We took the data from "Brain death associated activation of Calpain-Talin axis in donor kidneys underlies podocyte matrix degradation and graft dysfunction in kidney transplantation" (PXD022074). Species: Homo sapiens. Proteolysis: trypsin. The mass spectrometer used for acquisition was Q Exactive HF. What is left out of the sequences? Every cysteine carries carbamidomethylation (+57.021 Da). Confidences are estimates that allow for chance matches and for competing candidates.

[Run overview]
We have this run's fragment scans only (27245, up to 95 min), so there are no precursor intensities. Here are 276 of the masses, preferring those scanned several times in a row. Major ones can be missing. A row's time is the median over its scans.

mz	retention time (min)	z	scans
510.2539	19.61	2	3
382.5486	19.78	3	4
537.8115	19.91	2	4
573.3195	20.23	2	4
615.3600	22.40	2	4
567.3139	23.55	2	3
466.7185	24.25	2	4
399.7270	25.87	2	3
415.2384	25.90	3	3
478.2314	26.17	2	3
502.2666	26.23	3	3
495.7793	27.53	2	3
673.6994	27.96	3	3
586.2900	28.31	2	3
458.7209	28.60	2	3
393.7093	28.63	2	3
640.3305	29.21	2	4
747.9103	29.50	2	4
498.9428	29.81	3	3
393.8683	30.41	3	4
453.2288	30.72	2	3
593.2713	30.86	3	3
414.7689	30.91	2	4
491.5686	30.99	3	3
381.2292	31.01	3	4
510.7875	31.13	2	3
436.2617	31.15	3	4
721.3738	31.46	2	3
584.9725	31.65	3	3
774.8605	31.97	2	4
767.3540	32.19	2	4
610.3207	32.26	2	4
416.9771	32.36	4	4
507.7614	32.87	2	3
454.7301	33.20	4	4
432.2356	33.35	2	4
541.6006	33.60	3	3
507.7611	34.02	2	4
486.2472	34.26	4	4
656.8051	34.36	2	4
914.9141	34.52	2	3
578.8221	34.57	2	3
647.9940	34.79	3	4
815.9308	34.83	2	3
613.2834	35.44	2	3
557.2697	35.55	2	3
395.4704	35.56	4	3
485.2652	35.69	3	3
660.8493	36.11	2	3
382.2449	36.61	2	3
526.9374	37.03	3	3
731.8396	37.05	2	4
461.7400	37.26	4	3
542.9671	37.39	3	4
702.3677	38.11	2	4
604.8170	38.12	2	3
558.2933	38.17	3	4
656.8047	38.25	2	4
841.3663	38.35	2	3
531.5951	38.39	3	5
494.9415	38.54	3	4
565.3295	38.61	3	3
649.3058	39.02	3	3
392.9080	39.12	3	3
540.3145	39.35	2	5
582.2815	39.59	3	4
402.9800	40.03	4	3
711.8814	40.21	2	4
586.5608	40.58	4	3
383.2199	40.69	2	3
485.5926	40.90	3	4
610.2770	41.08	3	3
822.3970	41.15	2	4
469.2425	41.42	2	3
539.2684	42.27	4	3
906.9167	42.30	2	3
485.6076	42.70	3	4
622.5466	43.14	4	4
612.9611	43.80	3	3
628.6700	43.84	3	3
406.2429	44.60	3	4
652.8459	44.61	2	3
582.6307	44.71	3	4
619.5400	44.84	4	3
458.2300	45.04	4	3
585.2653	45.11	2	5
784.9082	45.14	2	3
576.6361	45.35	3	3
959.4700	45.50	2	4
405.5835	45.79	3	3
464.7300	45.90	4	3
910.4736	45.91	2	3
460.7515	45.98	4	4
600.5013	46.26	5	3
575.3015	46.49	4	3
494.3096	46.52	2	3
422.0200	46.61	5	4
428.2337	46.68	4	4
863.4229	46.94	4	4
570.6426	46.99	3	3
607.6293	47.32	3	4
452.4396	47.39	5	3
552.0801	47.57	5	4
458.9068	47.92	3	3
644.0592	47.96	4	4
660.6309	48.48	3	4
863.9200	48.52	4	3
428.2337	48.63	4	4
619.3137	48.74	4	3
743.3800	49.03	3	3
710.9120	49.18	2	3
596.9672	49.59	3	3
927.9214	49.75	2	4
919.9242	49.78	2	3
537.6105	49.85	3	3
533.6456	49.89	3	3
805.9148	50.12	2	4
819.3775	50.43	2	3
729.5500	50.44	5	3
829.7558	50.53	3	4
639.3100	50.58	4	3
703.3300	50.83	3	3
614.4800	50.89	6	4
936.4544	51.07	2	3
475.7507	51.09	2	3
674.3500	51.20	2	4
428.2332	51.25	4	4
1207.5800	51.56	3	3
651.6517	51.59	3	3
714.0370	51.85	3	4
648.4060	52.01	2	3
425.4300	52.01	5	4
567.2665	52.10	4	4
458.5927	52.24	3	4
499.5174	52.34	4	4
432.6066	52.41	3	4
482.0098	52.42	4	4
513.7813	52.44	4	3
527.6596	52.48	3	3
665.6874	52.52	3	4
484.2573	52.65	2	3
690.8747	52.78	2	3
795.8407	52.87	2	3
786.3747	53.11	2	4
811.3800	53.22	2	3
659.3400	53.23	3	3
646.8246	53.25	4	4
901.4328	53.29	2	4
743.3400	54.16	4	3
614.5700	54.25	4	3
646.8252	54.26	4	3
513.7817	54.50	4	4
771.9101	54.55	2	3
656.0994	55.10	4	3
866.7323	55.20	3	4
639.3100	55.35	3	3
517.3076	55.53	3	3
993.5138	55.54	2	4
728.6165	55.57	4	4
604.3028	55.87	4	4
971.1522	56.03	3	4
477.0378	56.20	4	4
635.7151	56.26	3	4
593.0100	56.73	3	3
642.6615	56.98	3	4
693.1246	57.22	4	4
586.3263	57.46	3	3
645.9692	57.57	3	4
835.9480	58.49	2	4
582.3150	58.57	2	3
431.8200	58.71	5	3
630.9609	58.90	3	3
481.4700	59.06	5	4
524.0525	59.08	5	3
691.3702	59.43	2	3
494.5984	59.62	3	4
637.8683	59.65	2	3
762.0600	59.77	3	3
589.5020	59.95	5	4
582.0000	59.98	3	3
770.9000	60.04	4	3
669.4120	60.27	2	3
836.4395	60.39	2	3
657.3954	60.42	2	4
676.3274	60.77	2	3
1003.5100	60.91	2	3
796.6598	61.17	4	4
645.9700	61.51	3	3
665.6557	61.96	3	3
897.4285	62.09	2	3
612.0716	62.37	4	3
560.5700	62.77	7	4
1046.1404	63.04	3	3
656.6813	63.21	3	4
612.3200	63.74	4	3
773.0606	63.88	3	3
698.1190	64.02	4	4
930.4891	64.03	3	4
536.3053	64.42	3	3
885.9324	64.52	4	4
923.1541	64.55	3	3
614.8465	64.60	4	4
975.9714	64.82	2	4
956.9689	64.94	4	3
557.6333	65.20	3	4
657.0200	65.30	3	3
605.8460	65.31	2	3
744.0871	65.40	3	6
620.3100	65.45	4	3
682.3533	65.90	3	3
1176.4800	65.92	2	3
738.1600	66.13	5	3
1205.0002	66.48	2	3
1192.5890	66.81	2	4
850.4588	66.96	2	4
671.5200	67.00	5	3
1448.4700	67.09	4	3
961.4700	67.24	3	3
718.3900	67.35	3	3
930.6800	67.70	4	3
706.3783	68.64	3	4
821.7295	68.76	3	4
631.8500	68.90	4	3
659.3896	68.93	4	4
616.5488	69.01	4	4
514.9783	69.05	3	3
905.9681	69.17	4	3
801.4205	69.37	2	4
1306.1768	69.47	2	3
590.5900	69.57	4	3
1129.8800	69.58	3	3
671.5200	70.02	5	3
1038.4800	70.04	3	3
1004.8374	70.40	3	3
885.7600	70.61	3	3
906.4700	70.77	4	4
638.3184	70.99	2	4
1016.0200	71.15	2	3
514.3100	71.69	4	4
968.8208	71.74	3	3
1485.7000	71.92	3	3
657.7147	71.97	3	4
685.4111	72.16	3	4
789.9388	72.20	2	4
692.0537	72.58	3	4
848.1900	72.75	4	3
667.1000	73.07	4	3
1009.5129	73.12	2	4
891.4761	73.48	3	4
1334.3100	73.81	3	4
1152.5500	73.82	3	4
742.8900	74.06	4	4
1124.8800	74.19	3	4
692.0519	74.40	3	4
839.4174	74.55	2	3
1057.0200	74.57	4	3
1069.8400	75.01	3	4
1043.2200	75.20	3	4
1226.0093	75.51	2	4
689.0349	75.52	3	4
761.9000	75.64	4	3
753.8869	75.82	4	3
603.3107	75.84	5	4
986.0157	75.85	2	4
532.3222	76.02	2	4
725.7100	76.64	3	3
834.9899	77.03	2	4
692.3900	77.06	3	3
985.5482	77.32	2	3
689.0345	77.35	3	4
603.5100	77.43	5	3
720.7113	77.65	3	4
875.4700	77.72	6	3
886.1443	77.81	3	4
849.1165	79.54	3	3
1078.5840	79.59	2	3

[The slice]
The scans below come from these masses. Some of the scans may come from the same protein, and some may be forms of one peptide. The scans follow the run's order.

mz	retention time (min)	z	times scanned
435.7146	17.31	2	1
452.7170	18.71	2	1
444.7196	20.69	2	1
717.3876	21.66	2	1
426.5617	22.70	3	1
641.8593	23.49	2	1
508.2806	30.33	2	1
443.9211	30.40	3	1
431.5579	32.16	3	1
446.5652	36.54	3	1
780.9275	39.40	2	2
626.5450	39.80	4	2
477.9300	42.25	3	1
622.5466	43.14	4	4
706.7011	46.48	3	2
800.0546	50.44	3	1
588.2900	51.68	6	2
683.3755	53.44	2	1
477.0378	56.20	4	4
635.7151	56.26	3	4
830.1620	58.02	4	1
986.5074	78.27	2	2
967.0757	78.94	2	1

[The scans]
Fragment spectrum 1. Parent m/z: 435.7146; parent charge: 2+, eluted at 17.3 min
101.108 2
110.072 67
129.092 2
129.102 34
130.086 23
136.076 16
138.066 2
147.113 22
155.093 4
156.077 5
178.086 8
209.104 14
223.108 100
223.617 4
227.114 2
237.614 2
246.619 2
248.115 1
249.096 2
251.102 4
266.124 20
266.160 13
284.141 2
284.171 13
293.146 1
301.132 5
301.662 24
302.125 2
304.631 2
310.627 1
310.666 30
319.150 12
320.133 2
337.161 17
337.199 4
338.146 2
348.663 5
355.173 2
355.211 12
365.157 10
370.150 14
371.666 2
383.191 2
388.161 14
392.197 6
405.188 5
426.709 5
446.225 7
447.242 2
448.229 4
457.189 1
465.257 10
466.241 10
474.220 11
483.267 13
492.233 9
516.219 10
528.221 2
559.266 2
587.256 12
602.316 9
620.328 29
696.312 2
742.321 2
Candidate: SYHQAHK (99%)
Peak labels: {"101.108": "imm K", "110.072": "imm H", "129.102": "y1-H2O+", "130.086": "y1-NH3+", "136.076": "imm Y", "147.113": "y1+", "209.104": "int AH", "223.108": "a2+", "251.102": "b2+", "266.124": "int HQ", "266.160": "y2-H2O+", "284.171": "y2+", "301.132": "int YH", "310.666": "y5++", "337.161": "int HQA", "337.199": "y3-H2O+", "355.211": "y3+", "370.150": "b3-H2O+", "388.161": "b3+", "392.197": "y6++", "426.709": "precursor-H2O++", "465.257": "y4-H2O+", "466.241": "y4-NH3+", "474.220": "int HQAH", "483.267": "y4+", "516.219": "b4+", "587.256": "b5+", "620.328": "y5+"}

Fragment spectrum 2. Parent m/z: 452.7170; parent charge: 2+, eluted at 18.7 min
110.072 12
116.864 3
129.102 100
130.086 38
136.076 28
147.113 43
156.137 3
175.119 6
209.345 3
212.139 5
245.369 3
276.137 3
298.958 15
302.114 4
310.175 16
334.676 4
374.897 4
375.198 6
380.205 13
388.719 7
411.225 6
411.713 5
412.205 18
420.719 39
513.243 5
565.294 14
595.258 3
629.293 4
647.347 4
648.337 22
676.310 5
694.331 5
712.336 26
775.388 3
Candidate: KM(ox)M(ox)ATYK (99%)
Peak labels: {"129.102": "y1-H2O+", "130.086": "y1-NH3+", "136.076": "imm Y", "147.113": "y1+", "212.139": "b2-CH4SO+", "276.137": "b2+", "310.175": "y2+", "411.225": "y3+", "420.719": "precursor-CH4SO++", "565.294": "y5-CH4SO+", "595.258": "b5+", "629.293": "y5+", "712.336": "y6-CH4SO+"}

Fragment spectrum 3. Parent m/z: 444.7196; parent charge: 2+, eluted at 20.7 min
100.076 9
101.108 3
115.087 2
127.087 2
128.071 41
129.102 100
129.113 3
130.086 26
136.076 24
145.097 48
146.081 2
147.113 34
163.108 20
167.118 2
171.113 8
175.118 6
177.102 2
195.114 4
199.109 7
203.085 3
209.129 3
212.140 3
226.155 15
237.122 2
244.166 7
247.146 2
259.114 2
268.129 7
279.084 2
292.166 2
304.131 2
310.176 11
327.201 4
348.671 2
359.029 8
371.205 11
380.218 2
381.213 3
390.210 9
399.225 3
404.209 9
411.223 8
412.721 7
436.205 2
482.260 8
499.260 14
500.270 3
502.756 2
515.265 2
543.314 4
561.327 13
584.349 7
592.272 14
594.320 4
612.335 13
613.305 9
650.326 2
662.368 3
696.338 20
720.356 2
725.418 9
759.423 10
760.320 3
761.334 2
Compared with scan 2, the neutral mass is about 15.99 Da lighter. The peaks in common include scan 2's y1+, y2+ and y3+. Moved by the same mass: scan 2's y5+ to 613.305.
Candidate: KM(ox)MATYK (98%)
Peak labels: {"101.108": "a1+", "129.102": "y1-H2O+", "130.086": "y1-NH3+", "136.076": "imm Y", "147.113": "y1+", "212.140": "b2-CH4SO+", "259.114": "b2-NH3+", "292.166": "y2-H2O+", "304.131": "int MAT", "310.176": "y2+", "411.223": "y3+", "412.721": "precursor-CH4SO++", "436.205": "precursor-NH3++", "482.260": "y4+", "515.265": "b5-CH4SO+", "613.305": "y5+", "696.338": "y6-CH4SO+"}

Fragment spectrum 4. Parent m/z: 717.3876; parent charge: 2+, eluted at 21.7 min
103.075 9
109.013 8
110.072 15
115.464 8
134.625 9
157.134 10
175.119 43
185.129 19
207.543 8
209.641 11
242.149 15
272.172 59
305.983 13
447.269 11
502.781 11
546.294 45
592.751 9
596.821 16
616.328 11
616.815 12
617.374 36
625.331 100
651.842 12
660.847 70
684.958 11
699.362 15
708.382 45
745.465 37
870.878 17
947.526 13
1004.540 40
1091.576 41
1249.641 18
Candidate: LAGTSGSDKGLSGKR (99%)
Peak labels: {"157.134": "a2+", "175.119": "y1+", "185.129": "b2+", "242.149": "b3+", "447.269": "y4+", "502.781": "y10++", "546.294": "y11++", "596.821": "y12++", "616.328": "y13-H2O++", "616.815": "y13-NH3++", "617.374": "y6+", "625.331": "y13++", "651.842": "y14-H2O++", "660.847": "y14++", "708.382": "precursor-H2O++", "745.465": "y7+", "947.526": "y9+", "1004.540": "y10+", "1091.576": "y11+", "1249.641": "y13+"}

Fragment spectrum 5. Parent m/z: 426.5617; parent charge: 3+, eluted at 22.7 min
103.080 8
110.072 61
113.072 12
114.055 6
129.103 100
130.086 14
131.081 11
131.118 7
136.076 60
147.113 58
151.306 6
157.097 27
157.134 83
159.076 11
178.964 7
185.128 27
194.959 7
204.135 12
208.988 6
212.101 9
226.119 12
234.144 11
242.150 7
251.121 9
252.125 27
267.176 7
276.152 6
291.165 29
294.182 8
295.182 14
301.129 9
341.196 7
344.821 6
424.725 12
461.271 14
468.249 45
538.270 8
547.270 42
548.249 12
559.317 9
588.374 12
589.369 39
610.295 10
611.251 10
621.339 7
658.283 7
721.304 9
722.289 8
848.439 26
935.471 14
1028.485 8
Relative to scan 4, this peptide measures about 156.10 Da lighter. Recurring here: that scan's b2+ and b3+. Moved by the same mass, divided by the ion's charge: that scan's y4+ to 291.165 (y3+ here), y6+ to 461.271 (y5+ here), y7+ to 589.369 (y6+ here), y10+ to 848.439 (y9+ here), y10++ to 424.725 (y9++ here).
Candidate: LAGTSGSDKGLSGK (99%)
Peak labels: {"129.103": "y1-H2O+", "130.086": "y1-NH3+", "131.081": "int GT-CO", "147.113": "y1+", "157.134": "a2+", "159.076": "int GT", "185.128": "b2+", "204.135": "y2+", "242.150": "b3+", "291.165": "y3+", "295.182": "y6++", "424.725": "y9++", "461.271": "y5+", "468.249": "y10++", "538.270": "y12-H2O++", "547.270": "y12++", "589.369": "y6+", "848.439": "y9+", "935.471": "y10+"}

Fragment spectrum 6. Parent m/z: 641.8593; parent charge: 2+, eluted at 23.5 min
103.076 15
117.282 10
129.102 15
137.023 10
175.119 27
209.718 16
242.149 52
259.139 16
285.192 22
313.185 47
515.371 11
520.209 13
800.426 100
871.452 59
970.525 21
Candidate: LGAAVAPEGNQKK (90%)
Peak labels: {"129.102": "y1-H2O+", "242.149": "b3+", "285.192": "a4+", "313.185": "b4+", "800.426": "y7+", "871.452": "y8+", "970.525": "y9+"}

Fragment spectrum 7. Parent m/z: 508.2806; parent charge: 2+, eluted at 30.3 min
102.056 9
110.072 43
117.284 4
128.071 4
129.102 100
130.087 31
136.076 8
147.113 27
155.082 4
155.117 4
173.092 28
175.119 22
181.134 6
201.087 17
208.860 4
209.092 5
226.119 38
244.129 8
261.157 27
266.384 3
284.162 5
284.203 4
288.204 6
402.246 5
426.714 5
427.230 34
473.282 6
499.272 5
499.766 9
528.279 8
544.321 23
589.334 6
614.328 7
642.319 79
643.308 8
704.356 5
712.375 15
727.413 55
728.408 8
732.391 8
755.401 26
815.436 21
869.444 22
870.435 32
Candidate: (ac)-RIDTNLNK (85%); else something else (15%)
Peak labels: {"129.102": "y1-H2O+", "130.087": "y1-NH3+", "147.113": "y1+", "244.129": "y2-NH3+", "261.157": "y2+", "284.203": "a2+", "426.714": "b7-NH3++", "427.230": "b3+", "499.272": "precursor-H2O++", "499.766": "precursor-NH3++", "528.279": "b4+", "589.334": "y5+", "614.328": "a5+", "642.319": "b5+", "704.356": "y6+", "727.413": "a6+", "755.401": "b6+", "869.444": "b7+"}

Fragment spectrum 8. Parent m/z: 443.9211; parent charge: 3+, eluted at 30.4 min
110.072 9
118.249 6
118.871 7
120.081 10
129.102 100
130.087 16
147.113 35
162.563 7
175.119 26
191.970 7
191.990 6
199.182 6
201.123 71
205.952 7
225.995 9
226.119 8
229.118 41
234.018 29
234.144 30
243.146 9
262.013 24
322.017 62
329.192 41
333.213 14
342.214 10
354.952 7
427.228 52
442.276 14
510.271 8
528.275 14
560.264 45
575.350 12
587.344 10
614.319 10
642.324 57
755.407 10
Compared with scan 7, this peptide measures about 314.19 Da heavier. Shared peaks include scan 7's b3+, b4+, b5+, b6+ and y1+. Shifted by that mass: scan 7's y2+ to 575.350 (y5+ here).
Candidate: (ac)-RIDTNLNKVSK (85%); else something else (15%)
Peak labels: {"129.102": "y1-H2O+", "130.087": "y1-NH3+", "147.113": "y1+", "234.144": "y2+", "333.213": "y3+", "342.214": "int NKV", "427.228": "b3+", "510.271": "b4-H2O+", "528.275": "b4+", "575.350": "y5+", "642.324": "b5+", "755.407": "b6+"}

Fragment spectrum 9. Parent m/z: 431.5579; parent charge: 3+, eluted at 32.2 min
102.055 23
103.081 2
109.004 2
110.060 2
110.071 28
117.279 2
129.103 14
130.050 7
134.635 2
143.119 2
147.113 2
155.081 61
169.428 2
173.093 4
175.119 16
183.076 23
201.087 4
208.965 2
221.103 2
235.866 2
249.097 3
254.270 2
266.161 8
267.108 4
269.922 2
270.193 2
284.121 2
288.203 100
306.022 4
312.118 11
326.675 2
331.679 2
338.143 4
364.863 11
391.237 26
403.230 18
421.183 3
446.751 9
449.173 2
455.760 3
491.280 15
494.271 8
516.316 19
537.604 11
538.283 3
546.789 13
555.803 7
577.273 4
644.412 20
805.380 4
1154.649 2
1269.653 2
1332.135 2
Candidate: (pyro)-QAEAEHKIDLR (99%)
Peak labels: {"102.055": "imm E", "110.071": "imm H", "155.081": "a2+", "173.093": "int AE-CO", "175.119": "y1+", "183.076": "b2+", "201.087": "int AE", "249.097": "int EH-H2O", "266.161": "int HK", "267.108": "int EH", "270.193": "y2-H2O+", "284.121": "a3+", "288.203": "y2+", "312.118": "b3+", "338.143": "int AEH", "391.237": "y6++", "403.230": "y3+", "446.751": "y7-H2O++", "455.760": "y7++", "491.280": "y8++", "494.271": "int HKID", "516.316": "y4+", "546.789": "y9-H2O++", "555.803": "y9++", "644.412": "y5+"}

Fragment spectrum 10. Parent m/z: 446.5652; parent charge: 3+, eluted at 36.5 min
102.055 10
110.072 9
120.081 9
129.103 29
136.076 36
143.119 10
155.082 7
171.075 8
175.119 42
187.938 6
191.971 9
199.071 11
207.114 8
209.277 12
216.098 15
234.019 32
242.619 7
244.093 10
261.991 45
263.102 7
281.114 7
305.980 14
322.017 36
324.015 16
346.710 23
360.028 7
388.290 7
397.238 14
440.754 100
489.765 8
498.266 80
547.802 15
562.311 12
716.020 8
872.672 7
Candidate: NEVDSTLTFRR (99%)
Peak labels: {"102.055": "imm E", "120.081": "imm F", "175.119": "y1+", "216.098": "a2+", "244.093": "b2+", "346.710": "y5++", "397.238": "y6++", "440.754": "y7++", "498.266": "y8++", "547.802": "y9++", "562.311": "y4-NH3+"}

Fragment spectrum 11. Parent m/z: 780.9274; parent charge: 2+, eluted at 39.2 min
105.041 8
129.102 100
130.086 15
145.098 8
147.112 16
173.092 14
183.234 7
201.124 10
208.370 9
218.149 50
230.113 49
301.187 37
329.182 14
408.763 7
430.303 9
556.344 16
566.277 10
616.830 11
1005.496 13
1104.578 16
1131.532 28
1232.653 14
Candidate: TAGVKVETTEDLVAK (99%)
Peak labels: {"129.102": "y1-H2O+", "130.086": "y1-NH3+", "145.098": "a2+", "147.112": "y1+", "173.092": "b2+", "201.124": "y2-NH3+", "218.149": "y2+", "230.113": "b3+", "301.187": "a4+", "329.182": "b4+", "430.303": "y4+", "556.344": "b6+", "566.277": "b11++", "616.830": "y11++", "1005.496": "y9+", "1104.578": "y10+", "1131.532": "b11+", "1232.653": "y11+"}

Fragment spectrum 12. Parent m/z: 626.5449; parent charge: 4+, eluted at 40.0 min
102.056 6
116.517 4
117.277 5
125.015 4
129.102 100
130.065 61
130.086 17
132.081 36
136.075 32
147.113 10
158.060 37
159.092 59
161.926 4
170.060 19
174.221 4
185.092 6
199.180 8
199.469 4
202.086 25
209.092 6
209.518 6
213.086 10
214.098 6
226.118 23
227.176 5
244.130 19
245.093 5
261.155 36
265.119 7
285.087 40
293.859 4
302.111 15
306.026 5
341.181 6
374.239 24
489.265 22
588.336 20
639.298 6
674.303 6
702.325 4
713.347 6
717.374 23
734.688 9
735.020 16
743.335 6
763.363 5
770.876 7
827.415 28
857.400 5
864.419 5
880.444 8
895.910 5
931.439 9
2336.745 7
Candidate: WDPDKAGDKPHM(ox)QTYEVDLNK (99%)
Peak labels: {"102.056": "imm E", "129.102": "y1-H2O+", "130.086": "y1-NH3+", "136.075": "imm Y", "147.113": "y1+", "159.092": "imm W", "244.130": "y2-NH3+", "261.155": "y2+", "302.111": "b2+", "341.181": "int PDK", "374.239": "y3+", "489.265": "y4+", "588.336": "y5+", "717.374": "y6+", "734.688": "y19+++", "735.020": "y19+++ iso1", "880.444": "y7+", "895.910": "y15++", "931.439": "y16++"}

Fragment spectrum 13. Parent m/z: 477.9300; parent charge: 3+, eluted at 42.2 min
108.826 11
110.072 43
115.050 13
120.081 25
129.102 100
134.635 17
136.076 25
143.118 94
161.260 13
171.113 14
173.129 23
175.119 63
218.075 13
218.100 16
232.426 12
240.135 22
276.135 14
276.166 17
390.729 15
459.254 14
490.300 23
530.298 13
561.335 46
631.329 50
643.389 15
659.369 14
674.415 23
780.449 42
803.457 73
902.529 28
Candidate: GLACLHHLQNLR (85%); else something else (15%)
Peak labels: {"110.072": "imm H", "143.118": "a2+", "171.113": "b2+", "175.119": "y1+", "390.729": "y6++", "459.254": "y7++", "530.298": "y4+", "631.329": "y10++", "643.389": "y5+", "780.449": "y6+"}

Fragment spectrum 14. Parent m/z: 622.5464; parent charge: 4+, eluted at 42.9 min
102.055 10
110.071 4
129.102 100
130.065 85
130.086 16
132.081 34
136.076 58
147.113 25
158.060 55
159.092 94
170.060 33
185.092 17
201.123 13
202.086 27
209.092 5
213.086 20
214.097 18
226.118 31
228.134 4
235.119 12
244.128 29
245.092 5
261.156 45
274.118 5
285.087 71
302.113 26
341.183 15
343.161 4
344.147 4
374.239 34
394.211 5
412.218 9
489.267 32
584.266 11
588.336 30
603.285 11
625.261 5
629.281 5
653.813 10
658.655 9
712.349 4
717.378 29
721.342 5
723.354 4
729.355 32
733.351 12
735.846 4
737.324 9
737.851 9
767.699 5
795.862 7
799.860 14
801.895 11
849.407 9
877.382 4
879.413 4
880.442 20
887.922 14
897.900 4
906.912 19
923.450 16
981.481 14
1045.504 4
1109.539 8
Relative to scan 12, the neutral mass is about 15.99 Da lighter. Shared peaks include that scan's b2+, y1+, y2+, y3+, y4+, y5+, y6+ and y7+. Shifted by that mass, divided by the ion's charge: scan 12's y15++ to 887.922, y16++ to 923.450, y19+++ to 729.355.
Candidate: WDPDKAGDKPHMQTYEVDLNK (99%)
Peak labels: {"102.055": "imm E", "110.071": "imm H", "129.102": "y1-H2O+", "130.086": "y1-NH3+", "136.076": "imm Y", "147.113": "y1+", "159.092": "imm W", "185.092": "int DP-CO", "213.086": "int DP", "228.134": "int LN", "235.119": "int PH", "244.128": "y2-NH3+", "261.156": "y2+", "274.118": "a2+", "302.113": "b2+", "341.183": "int PDK", "343.161": "int DLN", "344.147": "int EVD", "374.239": "y3+", "412.218": "int PDKA", "489.267": "y4+", "584.266": "int PDKAGD", "588.336": "y5+", "625.261": "b5-NH3+", "658.655": "y17+++", "717.378": "y6+", "729.355": "y19+++", "737.851": "y12++", "767.699": "y20+++", "795.862": "b14-NH3++", "801.895": "y13++", "877.382": "b15-NH3++", "879.413": "y15-NH3++", "880.442": "y7+", "887.922": "y15++", "923.450": "y16++", "981.481": "y8+", "1109.539": "y9+"}

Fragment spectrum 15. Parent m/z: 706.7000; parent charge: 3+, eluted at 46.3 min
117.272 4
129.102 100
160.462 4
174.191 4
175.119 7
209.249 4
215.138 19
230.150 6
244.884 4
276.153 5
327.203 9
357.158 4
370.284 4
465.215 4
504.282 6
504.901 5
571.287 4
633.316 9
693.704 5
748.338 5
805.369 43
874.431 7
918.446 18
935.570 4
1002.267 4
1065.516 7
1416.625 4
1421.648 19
Candidate: ELKPTKPMQFLGDEETVR (99%)
Peak labels: {"175.119": "y1+", "215.138": "a2+", "230.150": "int TK", "327.203": "int KPT", "357.158": "int PMQ", "504.282": "y4+", "633.316": "y5+", "748.338": "y6+", "805.369": "y7+", "874.431": "y15++", "918.446": "y8+", "1065.516": "y9+", "1421.648": "y12+"}

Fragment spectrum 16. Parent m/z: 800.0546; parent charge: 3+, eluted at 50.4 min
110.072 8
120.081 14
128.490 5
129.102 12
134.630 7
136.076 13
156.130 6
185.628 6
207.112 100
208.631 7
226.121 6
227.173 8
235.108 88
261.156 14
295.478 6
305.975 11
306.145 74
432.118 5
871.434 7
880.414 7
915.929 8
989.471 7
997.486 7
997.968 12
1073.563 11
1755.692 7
Candidate: SFAVYAATATEKSEWMNHINK (90%)
Peak labels: {"110.072": "imm H", "120.081": "imm F", "129.102": "y1-H2O+", "136.076": "imm Y", "207.112": "a2+", "235.108": "b2+", "261.156": "y2+", "306.145": "b3+", "871.434": "y15-H2O++", "880.414": "y15++", "915.929": "y16++", "997.486": "y17++"}

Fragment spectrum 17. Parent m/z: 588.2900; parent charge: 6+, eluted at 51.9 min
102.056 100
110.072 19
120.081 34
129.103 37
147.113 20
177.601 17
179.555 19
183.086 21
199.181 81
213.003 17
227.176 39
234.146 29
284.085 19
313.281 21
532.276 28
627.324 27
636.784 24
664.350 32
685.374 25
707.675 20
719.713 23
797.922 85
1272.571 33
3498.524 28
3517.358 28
Candidate: LLEQWEKDDDIEEGDLPEHKRPSAPVDFSK selected as M+2 (60%); else something else (40%)
Peak labels: {"102.056": "imm E", "110.072": "imm H", "120.081": "imm F", "129.103": "y1-H2O+", "147.113": "y1+", "199.181": "a2+", "227.176": "b2+", "234.146": "y2+", "532.276": "y14+++", "627.324": "y17+++", "636.784": "b10++", "797.922": "y14++", "1272.571": "b10+"}

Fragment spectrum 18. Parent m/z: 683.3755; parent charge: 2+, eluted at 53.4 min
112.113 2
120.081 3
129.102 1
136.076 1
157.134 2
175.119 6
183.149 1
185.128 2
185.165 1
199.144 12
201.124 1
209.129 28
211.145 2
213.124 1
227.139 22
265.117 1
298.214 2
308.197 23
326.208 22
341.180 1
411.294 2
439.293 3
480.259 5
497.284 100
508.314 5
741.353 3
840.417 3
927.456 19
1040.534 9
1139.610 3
Candidate: (+26)-LSVISVEDPPQR (85%); else something else (15%)
Peak labels: {"112.113": "a1+", "175.119": "y1+", "199.144": "a2+", "201.124": "int IS", "209.129": "b2-H2O+", "227.139": "b2+", "298.214": "a3+", "308.197": "b3-H2O+", "326.208": "b3+", "411.294": "a4+", "439.293": "b4+", "480.259": "y4-NH3+", "497.284": "y4+", "508.314": "b5-H2O+", "741.353": "y6+", "840.417": "y7+", "927.456": "y8+", "1040.534": "y9+", "1139.610": "y10+"}

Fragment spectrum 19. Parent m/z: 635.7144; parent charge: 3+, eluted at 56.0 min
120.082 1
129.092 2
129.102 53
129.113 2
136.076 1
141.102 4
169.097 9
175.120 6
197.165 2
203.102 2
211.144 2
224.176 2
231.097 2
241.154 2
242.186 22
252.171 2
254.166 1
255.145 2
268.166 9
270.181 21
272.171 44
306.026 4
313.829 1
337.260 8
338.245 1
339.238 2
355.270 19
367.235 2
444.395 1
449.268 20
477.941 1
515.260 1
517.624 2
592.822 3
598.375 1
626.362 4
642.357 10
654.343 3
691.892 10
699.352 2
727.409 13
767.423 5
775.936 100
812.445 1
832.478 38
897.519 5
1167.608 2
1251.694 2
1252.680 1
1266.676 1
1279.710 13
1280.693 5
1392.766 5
Candidate: LKLPAVVTADLRLNEPR (99%)
Peak labels: {"129.113": "imm R", "141.102": "int PA-CO", "169.097": "int PA", "175.120": "y1+", "211.144": "int LP", "224.176": "b2-H2O+", "242.186": "b2+", "255.145": "y2-NH3+", "268.166": "int PAV", "270.181": "int AVV", "272.171": "y2+", "337.260": "b3-H2O+", "338.245": "b3-NH3+", "339.238": "int KLP", "355.270": "b3+", "367.235": "int PAVV", "449.268": "y7++", "515.260": "y4+", "517.624": "y14+++", "592.822": "y10++", "642.357": "y11++", "691.892": "y12++", "727.409": "y13++", "767.423": "y6-NH3+", "775.936": "y14++", "832.478": "y15++", "897.519": "y7+", "1167.608": "y10-NH3+", "1266.676": "y11-NH3+"}

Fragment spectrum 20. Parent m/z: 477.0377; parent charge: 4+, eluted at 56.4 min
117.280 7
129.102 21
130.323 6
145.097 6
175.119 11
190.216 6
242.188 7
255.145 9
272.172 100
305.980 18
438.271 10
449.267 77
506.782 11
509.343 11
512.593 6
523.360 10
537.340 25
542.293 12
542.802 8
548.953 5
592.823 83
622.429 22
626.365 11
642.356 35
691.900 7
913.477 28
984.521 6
Same neutral mass as scan 19, in a different charge state and at about the same time. Recurring here: scan 19's b2+, y1+, y2+, y7++, y10++, y11++ and y12++.
Candidate: LKLPAVVTADLRLNEPR (99%)
Peak labels: {"175.119": "y1+", "242.188": "b2+", "255.145": "y2-NH3+", "272.172": "y2+", "449.267": "y7++", "506.782": "y8++", "523.360": "b5+", "592.823": "y10++", "622.429": "b6+", "642.356": "y11++", "691.900": "y12++"}

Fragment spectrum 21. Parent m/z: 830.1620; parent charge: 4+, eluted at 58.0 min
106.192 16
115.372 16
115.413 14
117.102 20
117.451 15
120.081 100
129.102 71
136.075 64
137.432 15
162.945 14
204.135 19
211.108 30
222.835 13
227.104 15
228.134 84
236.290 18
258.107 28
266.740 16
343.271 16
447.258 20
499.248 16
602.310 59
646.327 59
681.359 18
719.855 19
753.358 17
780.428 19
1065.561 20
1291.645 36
Candidate: VQEQLGNDVVEKYDYVFPEN(deam)GLVAYKDGK (85%); else something else (15%)
Peak labels: {"120.081": "imm F", "129.102": "y1-H2O+", "136.075": "imm Y", "204.135": "y2+", "211.108": "b2-NH3+", "227.104": "int PE", "228.134": "b2+", "258.107": "int QE", "447.258": "y4+", "646.327": "y12++", "681.359": "y6+", "780.428": "y7+", "1065.561": "y10+"}

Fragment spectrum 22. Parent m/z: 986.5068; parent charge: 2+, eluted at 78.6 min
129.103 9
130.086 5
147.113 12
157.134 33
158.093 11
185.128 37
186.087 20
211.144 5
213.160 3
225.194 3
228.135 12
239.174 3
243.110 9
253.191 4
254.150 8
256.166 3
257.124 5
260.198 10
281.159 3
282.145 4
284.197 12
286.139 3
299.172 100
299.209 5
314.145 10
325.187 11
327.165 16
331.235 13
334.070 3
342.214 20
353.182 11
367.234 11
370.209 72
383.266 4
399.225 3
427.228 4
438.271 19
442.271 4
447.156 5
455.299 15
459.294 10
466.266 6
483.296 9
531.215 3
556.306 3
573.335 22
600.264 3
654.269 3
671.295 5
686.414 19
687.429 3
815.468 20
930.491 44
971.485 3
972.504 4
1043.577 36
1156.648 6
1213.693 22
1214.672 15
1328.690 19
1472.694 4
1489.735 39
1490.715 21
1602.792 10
Candidate: ALNALCDGLIDELNQALK selected as M+1 (90%)
Peak labels: {"129.103": "y1-H2O+", "130.086": "y1-NH3+", "147.113": "y1+", "157.134": "a2+", "158.093": "int NA-CO", "185.128": "b2+", "186.087": "int NA", "228.135": "int LN", "243.110": "int NQ", "260.198": "y2+", "281.159": "b3-H2O+", "282.145": "b3-NH3+", "284.197": "int GLI", "286.139": "int DGL", "299.172": "b3+", "314.145": "int NQA", "331.235": "y3+", "342.214": "a4+", "353.182": "b4-NH3+", "370.209": "b4+", "399.225": "int DGLI", "427.228": "int LNQA", "442.271": "y4-NH3+", "455.299": "a5+", "459.294": "y4+", "466.266": "b5-NH3+", "483.296": "b5+", "556.306": "y5-NH3+", "573.335": "y5+", "686.414": "y6+", "815.468": "y7+", "930.491": "y8+", "1043.577": "y9+", "1156.648": "y10+", "1213.693": "y11+"}

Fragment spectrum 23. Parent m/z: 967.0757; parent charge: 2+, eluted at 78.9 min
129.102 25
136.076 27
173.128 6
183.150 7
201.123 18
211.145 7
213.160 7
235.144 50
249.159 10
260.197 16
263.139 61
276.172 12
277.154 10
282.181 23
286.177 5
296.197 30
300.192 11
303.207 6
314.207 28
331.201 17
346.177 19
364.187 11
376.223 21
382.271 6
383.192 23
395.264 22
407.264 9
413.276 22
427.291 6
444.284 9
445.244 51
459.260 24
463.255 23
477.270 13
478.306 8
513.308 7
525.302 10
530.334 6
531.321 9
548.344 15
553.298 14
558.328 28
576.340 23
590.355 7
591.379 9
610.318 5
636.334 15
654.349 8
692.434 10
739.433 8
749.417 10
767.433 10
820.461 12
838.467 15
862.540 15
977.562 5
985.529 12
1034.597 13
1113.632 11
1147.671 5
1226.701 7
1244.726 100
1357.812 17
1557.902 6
Candidate: VYISLLPLGDGLTLAFKI (99%)
Peak labels: {"136.076": "imm Y", "173.128": "int IS-CO", "183.150": "int LP-CO", "201.123": "int IS", "211.145": "int LP", "235.144": "a2+", "249.159": "int YI-CO", "260.197": "y2+", "263.139": "b2+", "276.172": "int FK", "277.154": "int YI", "286.177": "int TLA", "296.197": "int ISL-H2O", "314.207": "int ISL", "346.177": "int YIS-H2O", "364.187": "int YIS", "376.223": "b3+", "383.192": "int PLGD", "407.264": "y3+", "427.291": "int ISLL", "445.244": "b4-H2O+", "463.255": "b4+", "477.270": "int YISL", "478.306": "y4+", "548.344": "a5+", "553.298": "int PLGDGL", "558.328": "b5-H2O+", "576.340": "b5+", "692.434": "y6+", "862.540": "y8+", "977.562": "y9+", "1034.597": "y10+", "1147.671": "y11+", "1244.726": "y12+", "1357.812": "y13+"}

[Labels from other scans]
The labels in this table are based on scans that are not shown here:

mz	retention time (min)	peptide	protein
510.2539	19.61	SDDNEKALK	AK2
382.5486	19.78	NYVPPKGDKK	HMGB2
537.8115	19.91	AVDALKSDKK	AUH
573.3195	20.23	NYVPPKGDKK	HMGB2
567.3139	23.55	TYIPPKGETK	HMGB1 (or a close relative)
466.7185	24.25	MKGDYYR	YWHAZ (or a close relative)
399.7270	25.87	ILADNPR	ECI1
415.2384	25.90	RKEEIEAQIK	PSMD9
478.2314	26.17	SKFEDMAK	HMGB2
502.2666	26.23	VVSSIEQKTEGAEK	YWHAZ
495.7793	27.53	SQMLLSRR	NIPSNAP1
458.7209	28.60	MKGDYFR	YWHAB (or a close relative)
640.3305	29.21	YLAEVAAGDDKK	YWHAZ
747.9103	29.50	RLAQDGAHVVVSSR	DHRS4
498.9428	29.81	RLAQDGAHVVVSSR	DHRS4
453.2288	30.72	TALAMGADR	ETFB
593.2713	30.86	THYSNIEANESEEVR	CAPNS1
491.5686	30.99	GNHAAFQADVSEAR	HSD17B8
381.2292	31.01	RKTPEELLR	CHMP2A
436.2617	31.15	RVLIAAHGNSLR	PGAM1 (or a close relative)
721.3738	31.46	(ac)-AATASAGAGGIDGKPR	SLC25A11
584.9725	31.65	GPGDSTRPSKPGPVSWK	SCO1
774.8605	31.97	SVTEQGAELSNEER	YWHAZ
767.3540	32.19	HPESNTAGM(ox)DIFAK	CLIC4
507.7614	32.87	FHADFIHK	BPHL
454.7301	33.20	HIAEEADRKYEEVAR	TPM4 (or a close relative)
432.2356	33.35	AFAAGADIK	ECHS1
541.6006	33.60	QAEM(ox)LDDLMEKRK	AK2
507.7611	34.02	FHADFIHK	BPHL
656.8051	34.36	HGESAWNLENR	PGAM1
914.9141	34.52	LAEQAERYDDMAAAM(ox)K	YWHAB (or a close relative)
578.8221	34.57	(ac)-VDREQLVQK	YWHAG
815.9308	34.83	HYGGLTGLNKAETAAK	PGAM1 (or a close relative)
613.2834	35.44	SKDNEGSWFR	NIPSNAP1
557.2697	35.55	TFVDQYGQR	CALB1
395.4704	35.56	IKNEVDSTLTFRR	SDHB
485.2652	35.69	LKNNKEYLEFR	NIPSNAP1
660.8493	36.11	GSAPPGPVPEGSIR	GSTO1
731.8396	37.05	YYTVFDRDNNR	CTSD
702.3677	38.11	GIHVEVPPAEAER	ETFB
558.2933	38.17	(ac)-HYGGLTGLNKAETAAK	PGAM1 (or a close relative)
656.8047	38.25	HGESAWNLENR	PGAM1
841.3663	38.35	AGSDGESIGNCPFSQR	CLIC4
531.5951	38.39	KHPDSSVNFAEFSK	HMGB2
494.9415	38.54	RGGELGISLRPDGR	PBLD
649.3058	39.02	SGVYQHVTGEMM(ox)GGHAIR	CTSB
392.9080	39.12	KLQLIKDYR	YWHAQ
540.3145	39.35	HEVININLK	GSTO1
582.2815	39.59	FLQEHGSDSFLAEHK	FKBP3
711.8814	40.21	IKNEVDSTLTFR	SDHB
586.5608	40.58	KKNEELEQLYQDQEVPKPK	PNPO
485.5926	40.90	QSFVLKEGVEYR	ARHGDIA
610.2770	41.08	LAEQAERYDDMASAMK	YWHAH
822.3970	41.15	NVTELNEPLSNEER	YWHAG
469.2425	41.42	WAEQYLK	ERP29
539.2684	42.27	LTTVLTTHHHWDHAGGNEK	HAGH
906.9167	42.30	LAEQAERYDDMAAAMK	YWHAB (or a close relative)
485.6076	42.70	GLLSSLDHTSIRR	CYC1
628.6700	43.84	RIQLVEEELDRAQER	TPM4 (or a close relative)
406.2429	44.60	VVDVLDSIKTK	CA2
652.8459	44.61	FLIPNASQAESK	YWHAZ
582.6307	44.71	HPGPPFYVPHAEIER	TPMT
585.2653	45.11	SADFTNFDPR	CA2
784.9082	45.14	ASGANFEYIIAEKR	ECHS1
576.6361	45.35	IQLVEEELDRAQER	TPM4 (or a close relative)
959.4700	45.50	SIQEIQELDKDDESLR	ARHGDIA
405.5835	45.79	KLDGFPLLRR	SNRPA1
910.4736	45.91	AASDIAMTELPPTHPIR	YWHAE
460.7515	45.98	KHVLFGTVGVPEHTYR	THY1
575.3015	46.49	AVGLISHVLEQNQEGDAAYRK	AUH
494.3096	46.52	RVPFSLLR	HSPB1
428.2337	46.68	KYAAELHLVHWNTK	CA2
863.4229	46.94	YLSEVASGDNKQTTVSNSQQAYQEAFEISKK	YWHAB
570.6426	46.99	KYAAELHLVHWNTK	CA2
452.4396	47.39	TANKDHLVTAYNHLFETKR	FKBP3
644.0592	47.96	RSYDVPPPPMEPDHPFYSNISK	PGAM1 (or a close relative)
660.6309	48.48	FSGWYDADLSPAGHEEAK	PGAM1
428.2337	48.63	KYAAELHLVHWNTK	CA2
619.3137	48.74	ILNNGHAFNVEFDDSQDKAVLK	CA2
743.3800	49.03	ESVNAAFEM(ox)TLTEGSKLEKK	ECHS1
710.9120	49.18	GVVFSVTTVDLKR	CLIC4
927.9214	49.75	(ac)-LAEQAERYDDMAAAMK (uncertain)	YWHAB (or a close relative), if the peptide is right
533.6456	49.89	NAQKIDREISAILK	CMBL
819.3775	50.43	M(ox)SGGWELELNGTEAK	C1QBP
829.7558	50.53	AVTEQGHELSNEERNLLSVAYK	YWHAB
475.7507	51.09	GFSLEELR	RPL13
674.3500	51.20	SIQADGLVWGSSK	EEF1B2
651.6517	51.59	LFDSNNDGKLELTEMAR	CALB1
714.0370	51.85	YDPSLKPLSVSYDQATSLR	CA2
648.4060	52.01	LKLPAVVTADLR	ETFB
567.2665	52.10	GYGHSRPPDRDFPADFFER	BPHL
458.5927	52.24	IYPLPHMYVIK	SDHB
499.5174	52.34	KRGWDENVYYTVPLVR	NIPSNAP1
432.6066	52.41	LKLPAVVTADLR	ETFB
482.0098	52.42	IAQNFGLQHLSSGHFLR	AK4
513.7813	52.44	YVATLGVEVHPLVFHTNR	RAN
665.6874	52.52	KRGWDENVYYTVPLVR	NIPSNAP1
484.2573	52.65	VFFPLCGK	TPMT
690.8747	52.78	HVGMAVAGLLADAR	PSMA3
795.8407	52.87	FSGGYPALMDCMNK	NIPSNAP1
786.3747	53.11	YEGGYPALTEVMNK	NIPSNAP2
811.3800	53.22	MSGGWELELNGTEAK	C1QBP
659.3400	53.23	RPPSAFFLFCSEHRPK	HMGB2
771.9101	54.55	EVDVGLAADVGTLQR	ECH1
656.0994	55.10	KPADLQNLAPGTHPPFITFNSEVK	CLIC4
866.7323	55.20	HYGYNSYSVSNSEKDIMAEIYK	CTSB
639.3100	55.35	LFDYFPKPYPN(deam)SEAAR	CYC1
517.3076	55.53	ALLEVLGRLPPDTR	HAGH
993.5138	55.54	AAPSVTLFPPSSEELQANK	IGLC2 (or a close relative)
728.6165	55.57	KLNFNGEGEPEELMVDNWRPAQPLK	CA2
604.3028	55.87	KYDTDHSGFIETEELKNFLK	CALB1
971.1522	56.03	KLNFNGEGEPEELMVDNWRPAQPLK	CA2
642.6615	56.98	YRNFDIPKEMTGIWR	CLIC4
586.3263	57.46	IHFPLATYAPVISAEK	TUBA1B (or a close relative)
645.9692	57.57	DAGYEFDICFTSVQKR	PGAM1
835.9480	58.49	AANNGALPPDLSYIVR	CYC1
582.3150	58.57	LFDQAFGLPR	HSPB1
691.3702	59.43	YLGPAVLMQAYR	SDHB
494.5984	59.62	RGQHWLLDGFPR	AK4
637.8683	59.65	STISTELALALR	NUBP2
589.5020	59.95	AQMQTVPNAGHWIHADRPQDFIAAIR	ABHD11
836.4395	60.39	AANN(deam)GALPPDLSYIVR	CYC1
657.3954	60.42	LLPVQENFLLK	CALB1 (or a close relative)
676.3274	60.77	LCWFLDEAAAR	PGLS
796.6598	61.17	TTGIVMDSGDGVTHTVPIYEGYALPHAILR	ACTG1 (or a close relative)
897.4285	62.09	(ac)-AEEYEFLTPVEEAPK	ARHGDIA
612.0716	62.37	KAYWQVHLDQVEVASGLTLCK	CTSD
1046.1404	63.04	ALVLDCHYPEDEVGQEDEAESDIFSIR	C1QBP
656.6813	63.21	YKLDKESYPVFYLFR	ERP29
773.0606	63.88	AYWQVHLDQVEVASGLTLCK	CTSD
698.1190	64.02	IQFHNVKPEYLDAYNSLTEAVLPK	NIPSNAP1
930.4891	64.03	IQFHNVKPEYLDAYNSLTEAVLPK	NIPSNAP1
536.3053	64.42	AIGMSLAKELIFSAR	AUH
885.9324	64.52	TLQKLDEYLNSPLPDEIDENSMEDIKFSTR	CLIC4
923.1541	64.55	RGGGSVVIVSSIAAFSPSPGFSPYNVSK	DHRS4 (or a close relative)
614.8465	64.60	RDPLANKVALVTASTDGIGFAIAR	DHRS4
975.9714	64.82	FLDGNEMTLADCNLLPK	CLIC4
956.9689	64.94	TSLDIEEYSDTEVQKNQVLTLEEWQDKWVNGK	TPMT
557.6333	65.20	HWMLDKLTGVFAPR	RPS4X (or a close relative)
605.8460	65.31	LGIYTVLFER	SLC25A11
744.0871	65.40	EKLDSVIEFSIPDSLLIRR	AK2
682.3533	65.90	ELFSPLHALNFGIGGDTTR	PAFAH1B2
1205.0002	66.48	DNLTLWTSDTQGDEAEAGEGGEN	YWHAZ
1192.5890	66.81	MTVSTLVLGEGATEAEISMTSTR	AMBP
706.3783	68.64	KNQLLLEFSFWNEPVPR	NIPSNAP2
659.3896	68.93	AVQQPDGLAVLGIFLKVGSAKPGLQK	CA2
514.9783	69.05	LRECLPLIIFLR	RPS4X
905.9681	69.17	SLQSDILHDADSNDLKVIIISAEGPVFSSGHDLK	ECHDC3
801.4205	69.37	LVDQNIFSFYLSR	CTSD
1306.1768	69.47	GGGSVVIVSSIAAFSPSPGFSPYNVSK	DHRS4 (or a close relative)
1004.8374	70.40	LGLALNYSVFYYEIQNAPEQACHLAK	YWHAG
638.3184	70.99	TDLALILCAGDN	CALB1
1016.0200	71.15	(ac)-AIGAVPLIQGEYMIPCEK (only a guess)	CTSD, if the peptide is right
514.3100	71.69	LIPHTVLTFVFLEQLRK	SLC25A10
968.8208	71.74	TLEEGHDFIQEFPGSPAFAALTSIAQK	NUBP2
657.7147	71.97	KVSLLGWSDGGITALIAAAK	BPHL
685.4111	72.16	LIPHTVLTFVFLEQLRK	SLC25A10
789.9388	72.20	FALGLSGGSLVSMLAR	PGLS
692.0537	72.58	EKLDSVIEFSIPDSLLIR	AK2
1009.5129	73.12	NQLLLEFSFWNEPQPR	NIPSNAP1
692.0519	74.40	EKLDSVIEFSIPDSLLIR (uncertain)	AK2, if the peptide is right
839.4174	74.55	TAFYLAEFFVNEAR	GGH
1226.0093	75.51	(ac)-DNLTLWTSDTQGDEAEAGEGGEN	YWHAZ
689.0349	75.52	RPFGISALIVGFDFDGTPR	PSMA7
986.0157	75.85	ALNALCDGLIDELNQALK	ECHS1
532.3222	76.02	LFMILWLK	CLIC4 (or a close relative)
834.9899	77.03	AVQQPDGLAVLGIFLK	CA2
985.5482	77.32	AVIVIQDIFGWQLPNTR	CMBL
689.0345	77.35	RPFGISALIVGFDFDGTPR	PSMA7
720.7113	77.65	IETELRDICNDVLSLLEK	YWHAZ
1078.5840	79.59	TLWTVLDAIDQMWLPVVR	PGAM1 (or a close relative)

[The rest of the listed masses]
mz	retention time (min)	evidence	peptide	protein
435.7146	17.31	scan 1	SYHQAHK	THYN1
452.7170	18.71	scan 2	KM(ox)M(ox)ATYK	SDHB
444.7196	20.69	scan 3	KM(ox)MATYK	SDHB
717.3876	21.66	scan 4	LAGTSGSDKGLSGKR	THYN1
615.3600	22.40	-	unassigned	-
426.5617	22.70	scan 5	LAGTSGSDKGLSGK	THYN1
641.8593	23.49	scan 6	LGAAVAPEGNQKK	DMAC2
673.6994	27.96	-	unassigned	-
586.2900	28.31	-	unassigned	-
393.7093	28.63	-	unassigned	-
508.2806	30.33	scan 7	(ac)-RIDTNLNK	SDHB
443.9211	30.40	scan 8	(ac)-RIDTNLNKVSK	SDHB
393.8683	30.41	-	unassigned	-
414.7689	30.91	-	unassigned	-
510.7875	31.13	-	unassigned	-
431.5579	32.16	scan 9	(pyro)-QAEAEHKIDLR	COMTD1
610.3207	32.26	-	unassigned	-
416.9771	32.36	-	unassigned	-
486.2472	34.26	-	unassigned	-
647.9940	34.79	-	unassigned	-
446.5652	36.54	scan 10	NEVDSTLTFRR	SDHB
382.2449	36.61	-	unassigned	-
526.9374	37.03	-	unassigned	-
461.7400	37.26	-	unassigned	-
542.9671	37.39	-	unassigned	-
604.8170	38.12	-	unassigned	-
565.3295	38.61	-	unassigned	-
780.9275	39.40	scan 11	TAGVKVETTEDLVAK	ETFB
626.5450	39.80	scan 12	WDPDKAGDKPHM(ox)QTYEVDLNK	SDHB
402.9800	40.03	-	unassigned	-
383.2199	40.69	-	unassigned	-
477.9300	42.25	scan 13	GLACLHHLQNLR	DMAC2
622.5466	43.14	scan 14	WDPDKAGDKPHMQTYEVDLNK	SDHB
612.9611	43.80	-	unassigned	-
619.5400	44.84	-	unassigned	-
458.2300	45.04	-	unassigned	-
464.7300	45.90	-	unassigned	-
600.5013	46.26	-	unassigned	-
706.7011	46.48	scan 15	ELKPTKPMQFLGDEETVR	PGAM2
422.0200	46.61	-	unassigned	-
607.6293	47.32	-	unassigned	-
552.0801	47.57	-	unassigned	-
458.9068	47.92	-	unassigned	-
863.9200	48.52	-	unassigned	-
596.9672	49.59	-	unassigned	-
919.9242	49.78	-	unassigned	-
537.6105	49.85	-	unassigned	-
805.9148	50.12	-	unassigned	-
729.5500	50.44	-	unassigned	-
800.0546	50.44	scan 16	SFAVYAATATEKSEWMNHINK	PLEKHF2
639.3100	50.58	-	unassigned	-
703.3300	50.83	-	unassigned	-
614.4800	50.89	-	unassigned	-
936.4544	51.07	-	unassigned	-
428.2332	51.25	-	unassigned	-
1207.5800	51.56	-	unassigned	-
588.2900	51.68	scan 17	LLEQWEKDDDIEEGDLPEHKRPSAPVDFSK selected as M+2 (uncertain)	MESD, if the peptide is right
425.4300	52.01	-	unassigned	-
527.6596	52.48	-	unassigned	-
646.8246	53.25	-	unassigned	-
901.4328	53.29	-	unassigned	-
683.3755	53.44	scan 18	(+26)-LSVISVEDPPQR	ETFB
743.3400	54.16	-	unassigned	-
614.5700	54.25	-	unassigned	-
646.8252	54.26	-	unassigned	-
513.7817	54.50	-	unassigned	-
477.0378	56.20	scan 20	LKLPAVVTADLRLNEPR	ETFB
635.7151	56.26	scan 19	LKLPAVVTADLRLNEPR	ETFB
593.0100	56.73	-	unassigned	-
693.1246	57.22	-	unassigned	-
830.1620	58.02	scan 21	VQEQLGNDVVEKYDYVFPEN(deam)GLVAYKDGK	PMM2
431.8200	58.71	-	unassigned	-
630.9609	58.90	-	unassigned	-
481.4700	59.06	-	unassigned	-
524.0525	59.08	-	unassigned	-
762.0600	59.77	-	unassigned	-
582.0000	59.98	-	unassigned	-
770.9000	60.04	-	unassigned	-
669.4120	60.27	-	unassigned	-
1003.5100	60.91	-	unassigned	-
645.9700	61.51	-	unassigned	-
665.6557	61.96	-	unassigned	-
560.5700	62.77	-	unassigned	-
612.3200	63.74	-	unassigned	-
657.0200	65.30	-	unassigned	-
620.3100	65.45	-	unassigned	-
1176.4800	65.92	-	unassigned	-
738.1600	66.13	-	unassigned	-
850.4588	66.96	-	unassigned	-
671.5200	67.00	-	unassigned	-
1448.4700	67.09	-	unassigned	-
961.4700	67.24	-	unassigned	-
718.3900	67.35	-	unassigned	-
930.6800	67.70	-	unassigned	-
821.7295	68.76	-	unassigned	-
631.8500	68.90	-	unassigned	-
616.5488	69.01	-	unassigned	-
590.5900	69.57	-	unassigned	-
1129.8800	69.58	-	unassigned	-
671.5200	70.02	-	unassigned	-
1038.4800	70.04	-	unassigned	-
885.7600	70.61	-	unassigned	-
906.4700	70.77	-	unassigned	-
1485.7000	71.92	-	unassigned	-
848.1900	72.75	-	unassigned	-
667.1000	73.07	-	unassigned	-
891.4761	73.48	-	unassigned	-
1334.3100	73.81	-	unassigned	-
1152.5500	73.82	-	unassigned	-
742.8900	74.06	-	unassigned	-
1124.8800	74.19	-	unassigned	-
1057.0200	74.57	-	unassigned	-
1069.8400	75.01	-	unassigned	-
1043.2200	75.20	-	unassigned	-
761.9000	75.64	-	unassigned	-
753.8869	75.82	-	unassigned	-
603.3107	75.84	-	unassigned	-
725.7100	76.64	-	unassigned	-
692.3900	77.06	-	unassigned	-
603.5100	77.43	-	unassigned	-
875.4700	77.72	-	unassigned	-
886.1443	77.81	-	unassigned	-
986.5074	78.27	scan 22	ALNALCDGLIDELNQALK selected as M+1	ECHS1
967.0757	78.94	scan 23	VYISLLPLGDGLTLAFKI	COMTD1
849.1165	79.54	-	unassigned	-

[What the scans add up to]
- Scans 1, 4 and 5: 3 peptides of Thymocyte nuclear protein 1 (THYN1, Q9P016). These scans cover residues 8-22 and 180-186 of its 225 residues.
- Scans 2, 3, 7, 8, 10, 12 and 14: 5 peptides of Succinate dehydrogenase [ubiquinone] iron-sulfur subunit, mitochondrial (SDHB, P21912). These scans cover residues 47-67, 81-91, 116-126 and 268-274 of its 280 residues.
- Scans 6 and 13: 2 peptides of Distal membrane-arm assembly complex protein 2 (DMAC2, Q9NW81). These scans cover residues 25-37 and 191-202 of its 257 residues.
- Scans 9 and 23: 2 peptides of Catechol O-methyltransferase domain-containing protein 1 (COMTD1, Q86VU5). These scans cover residues 149-159 and 245-262 of its 262 residues.
- Scans 11, 18, 19 and 20: 3 peptides of Electron transfer flavoprotein subunit beta (ETFB, P38117). These scans cover residues 175-191 and 222-248 of its 255 residues.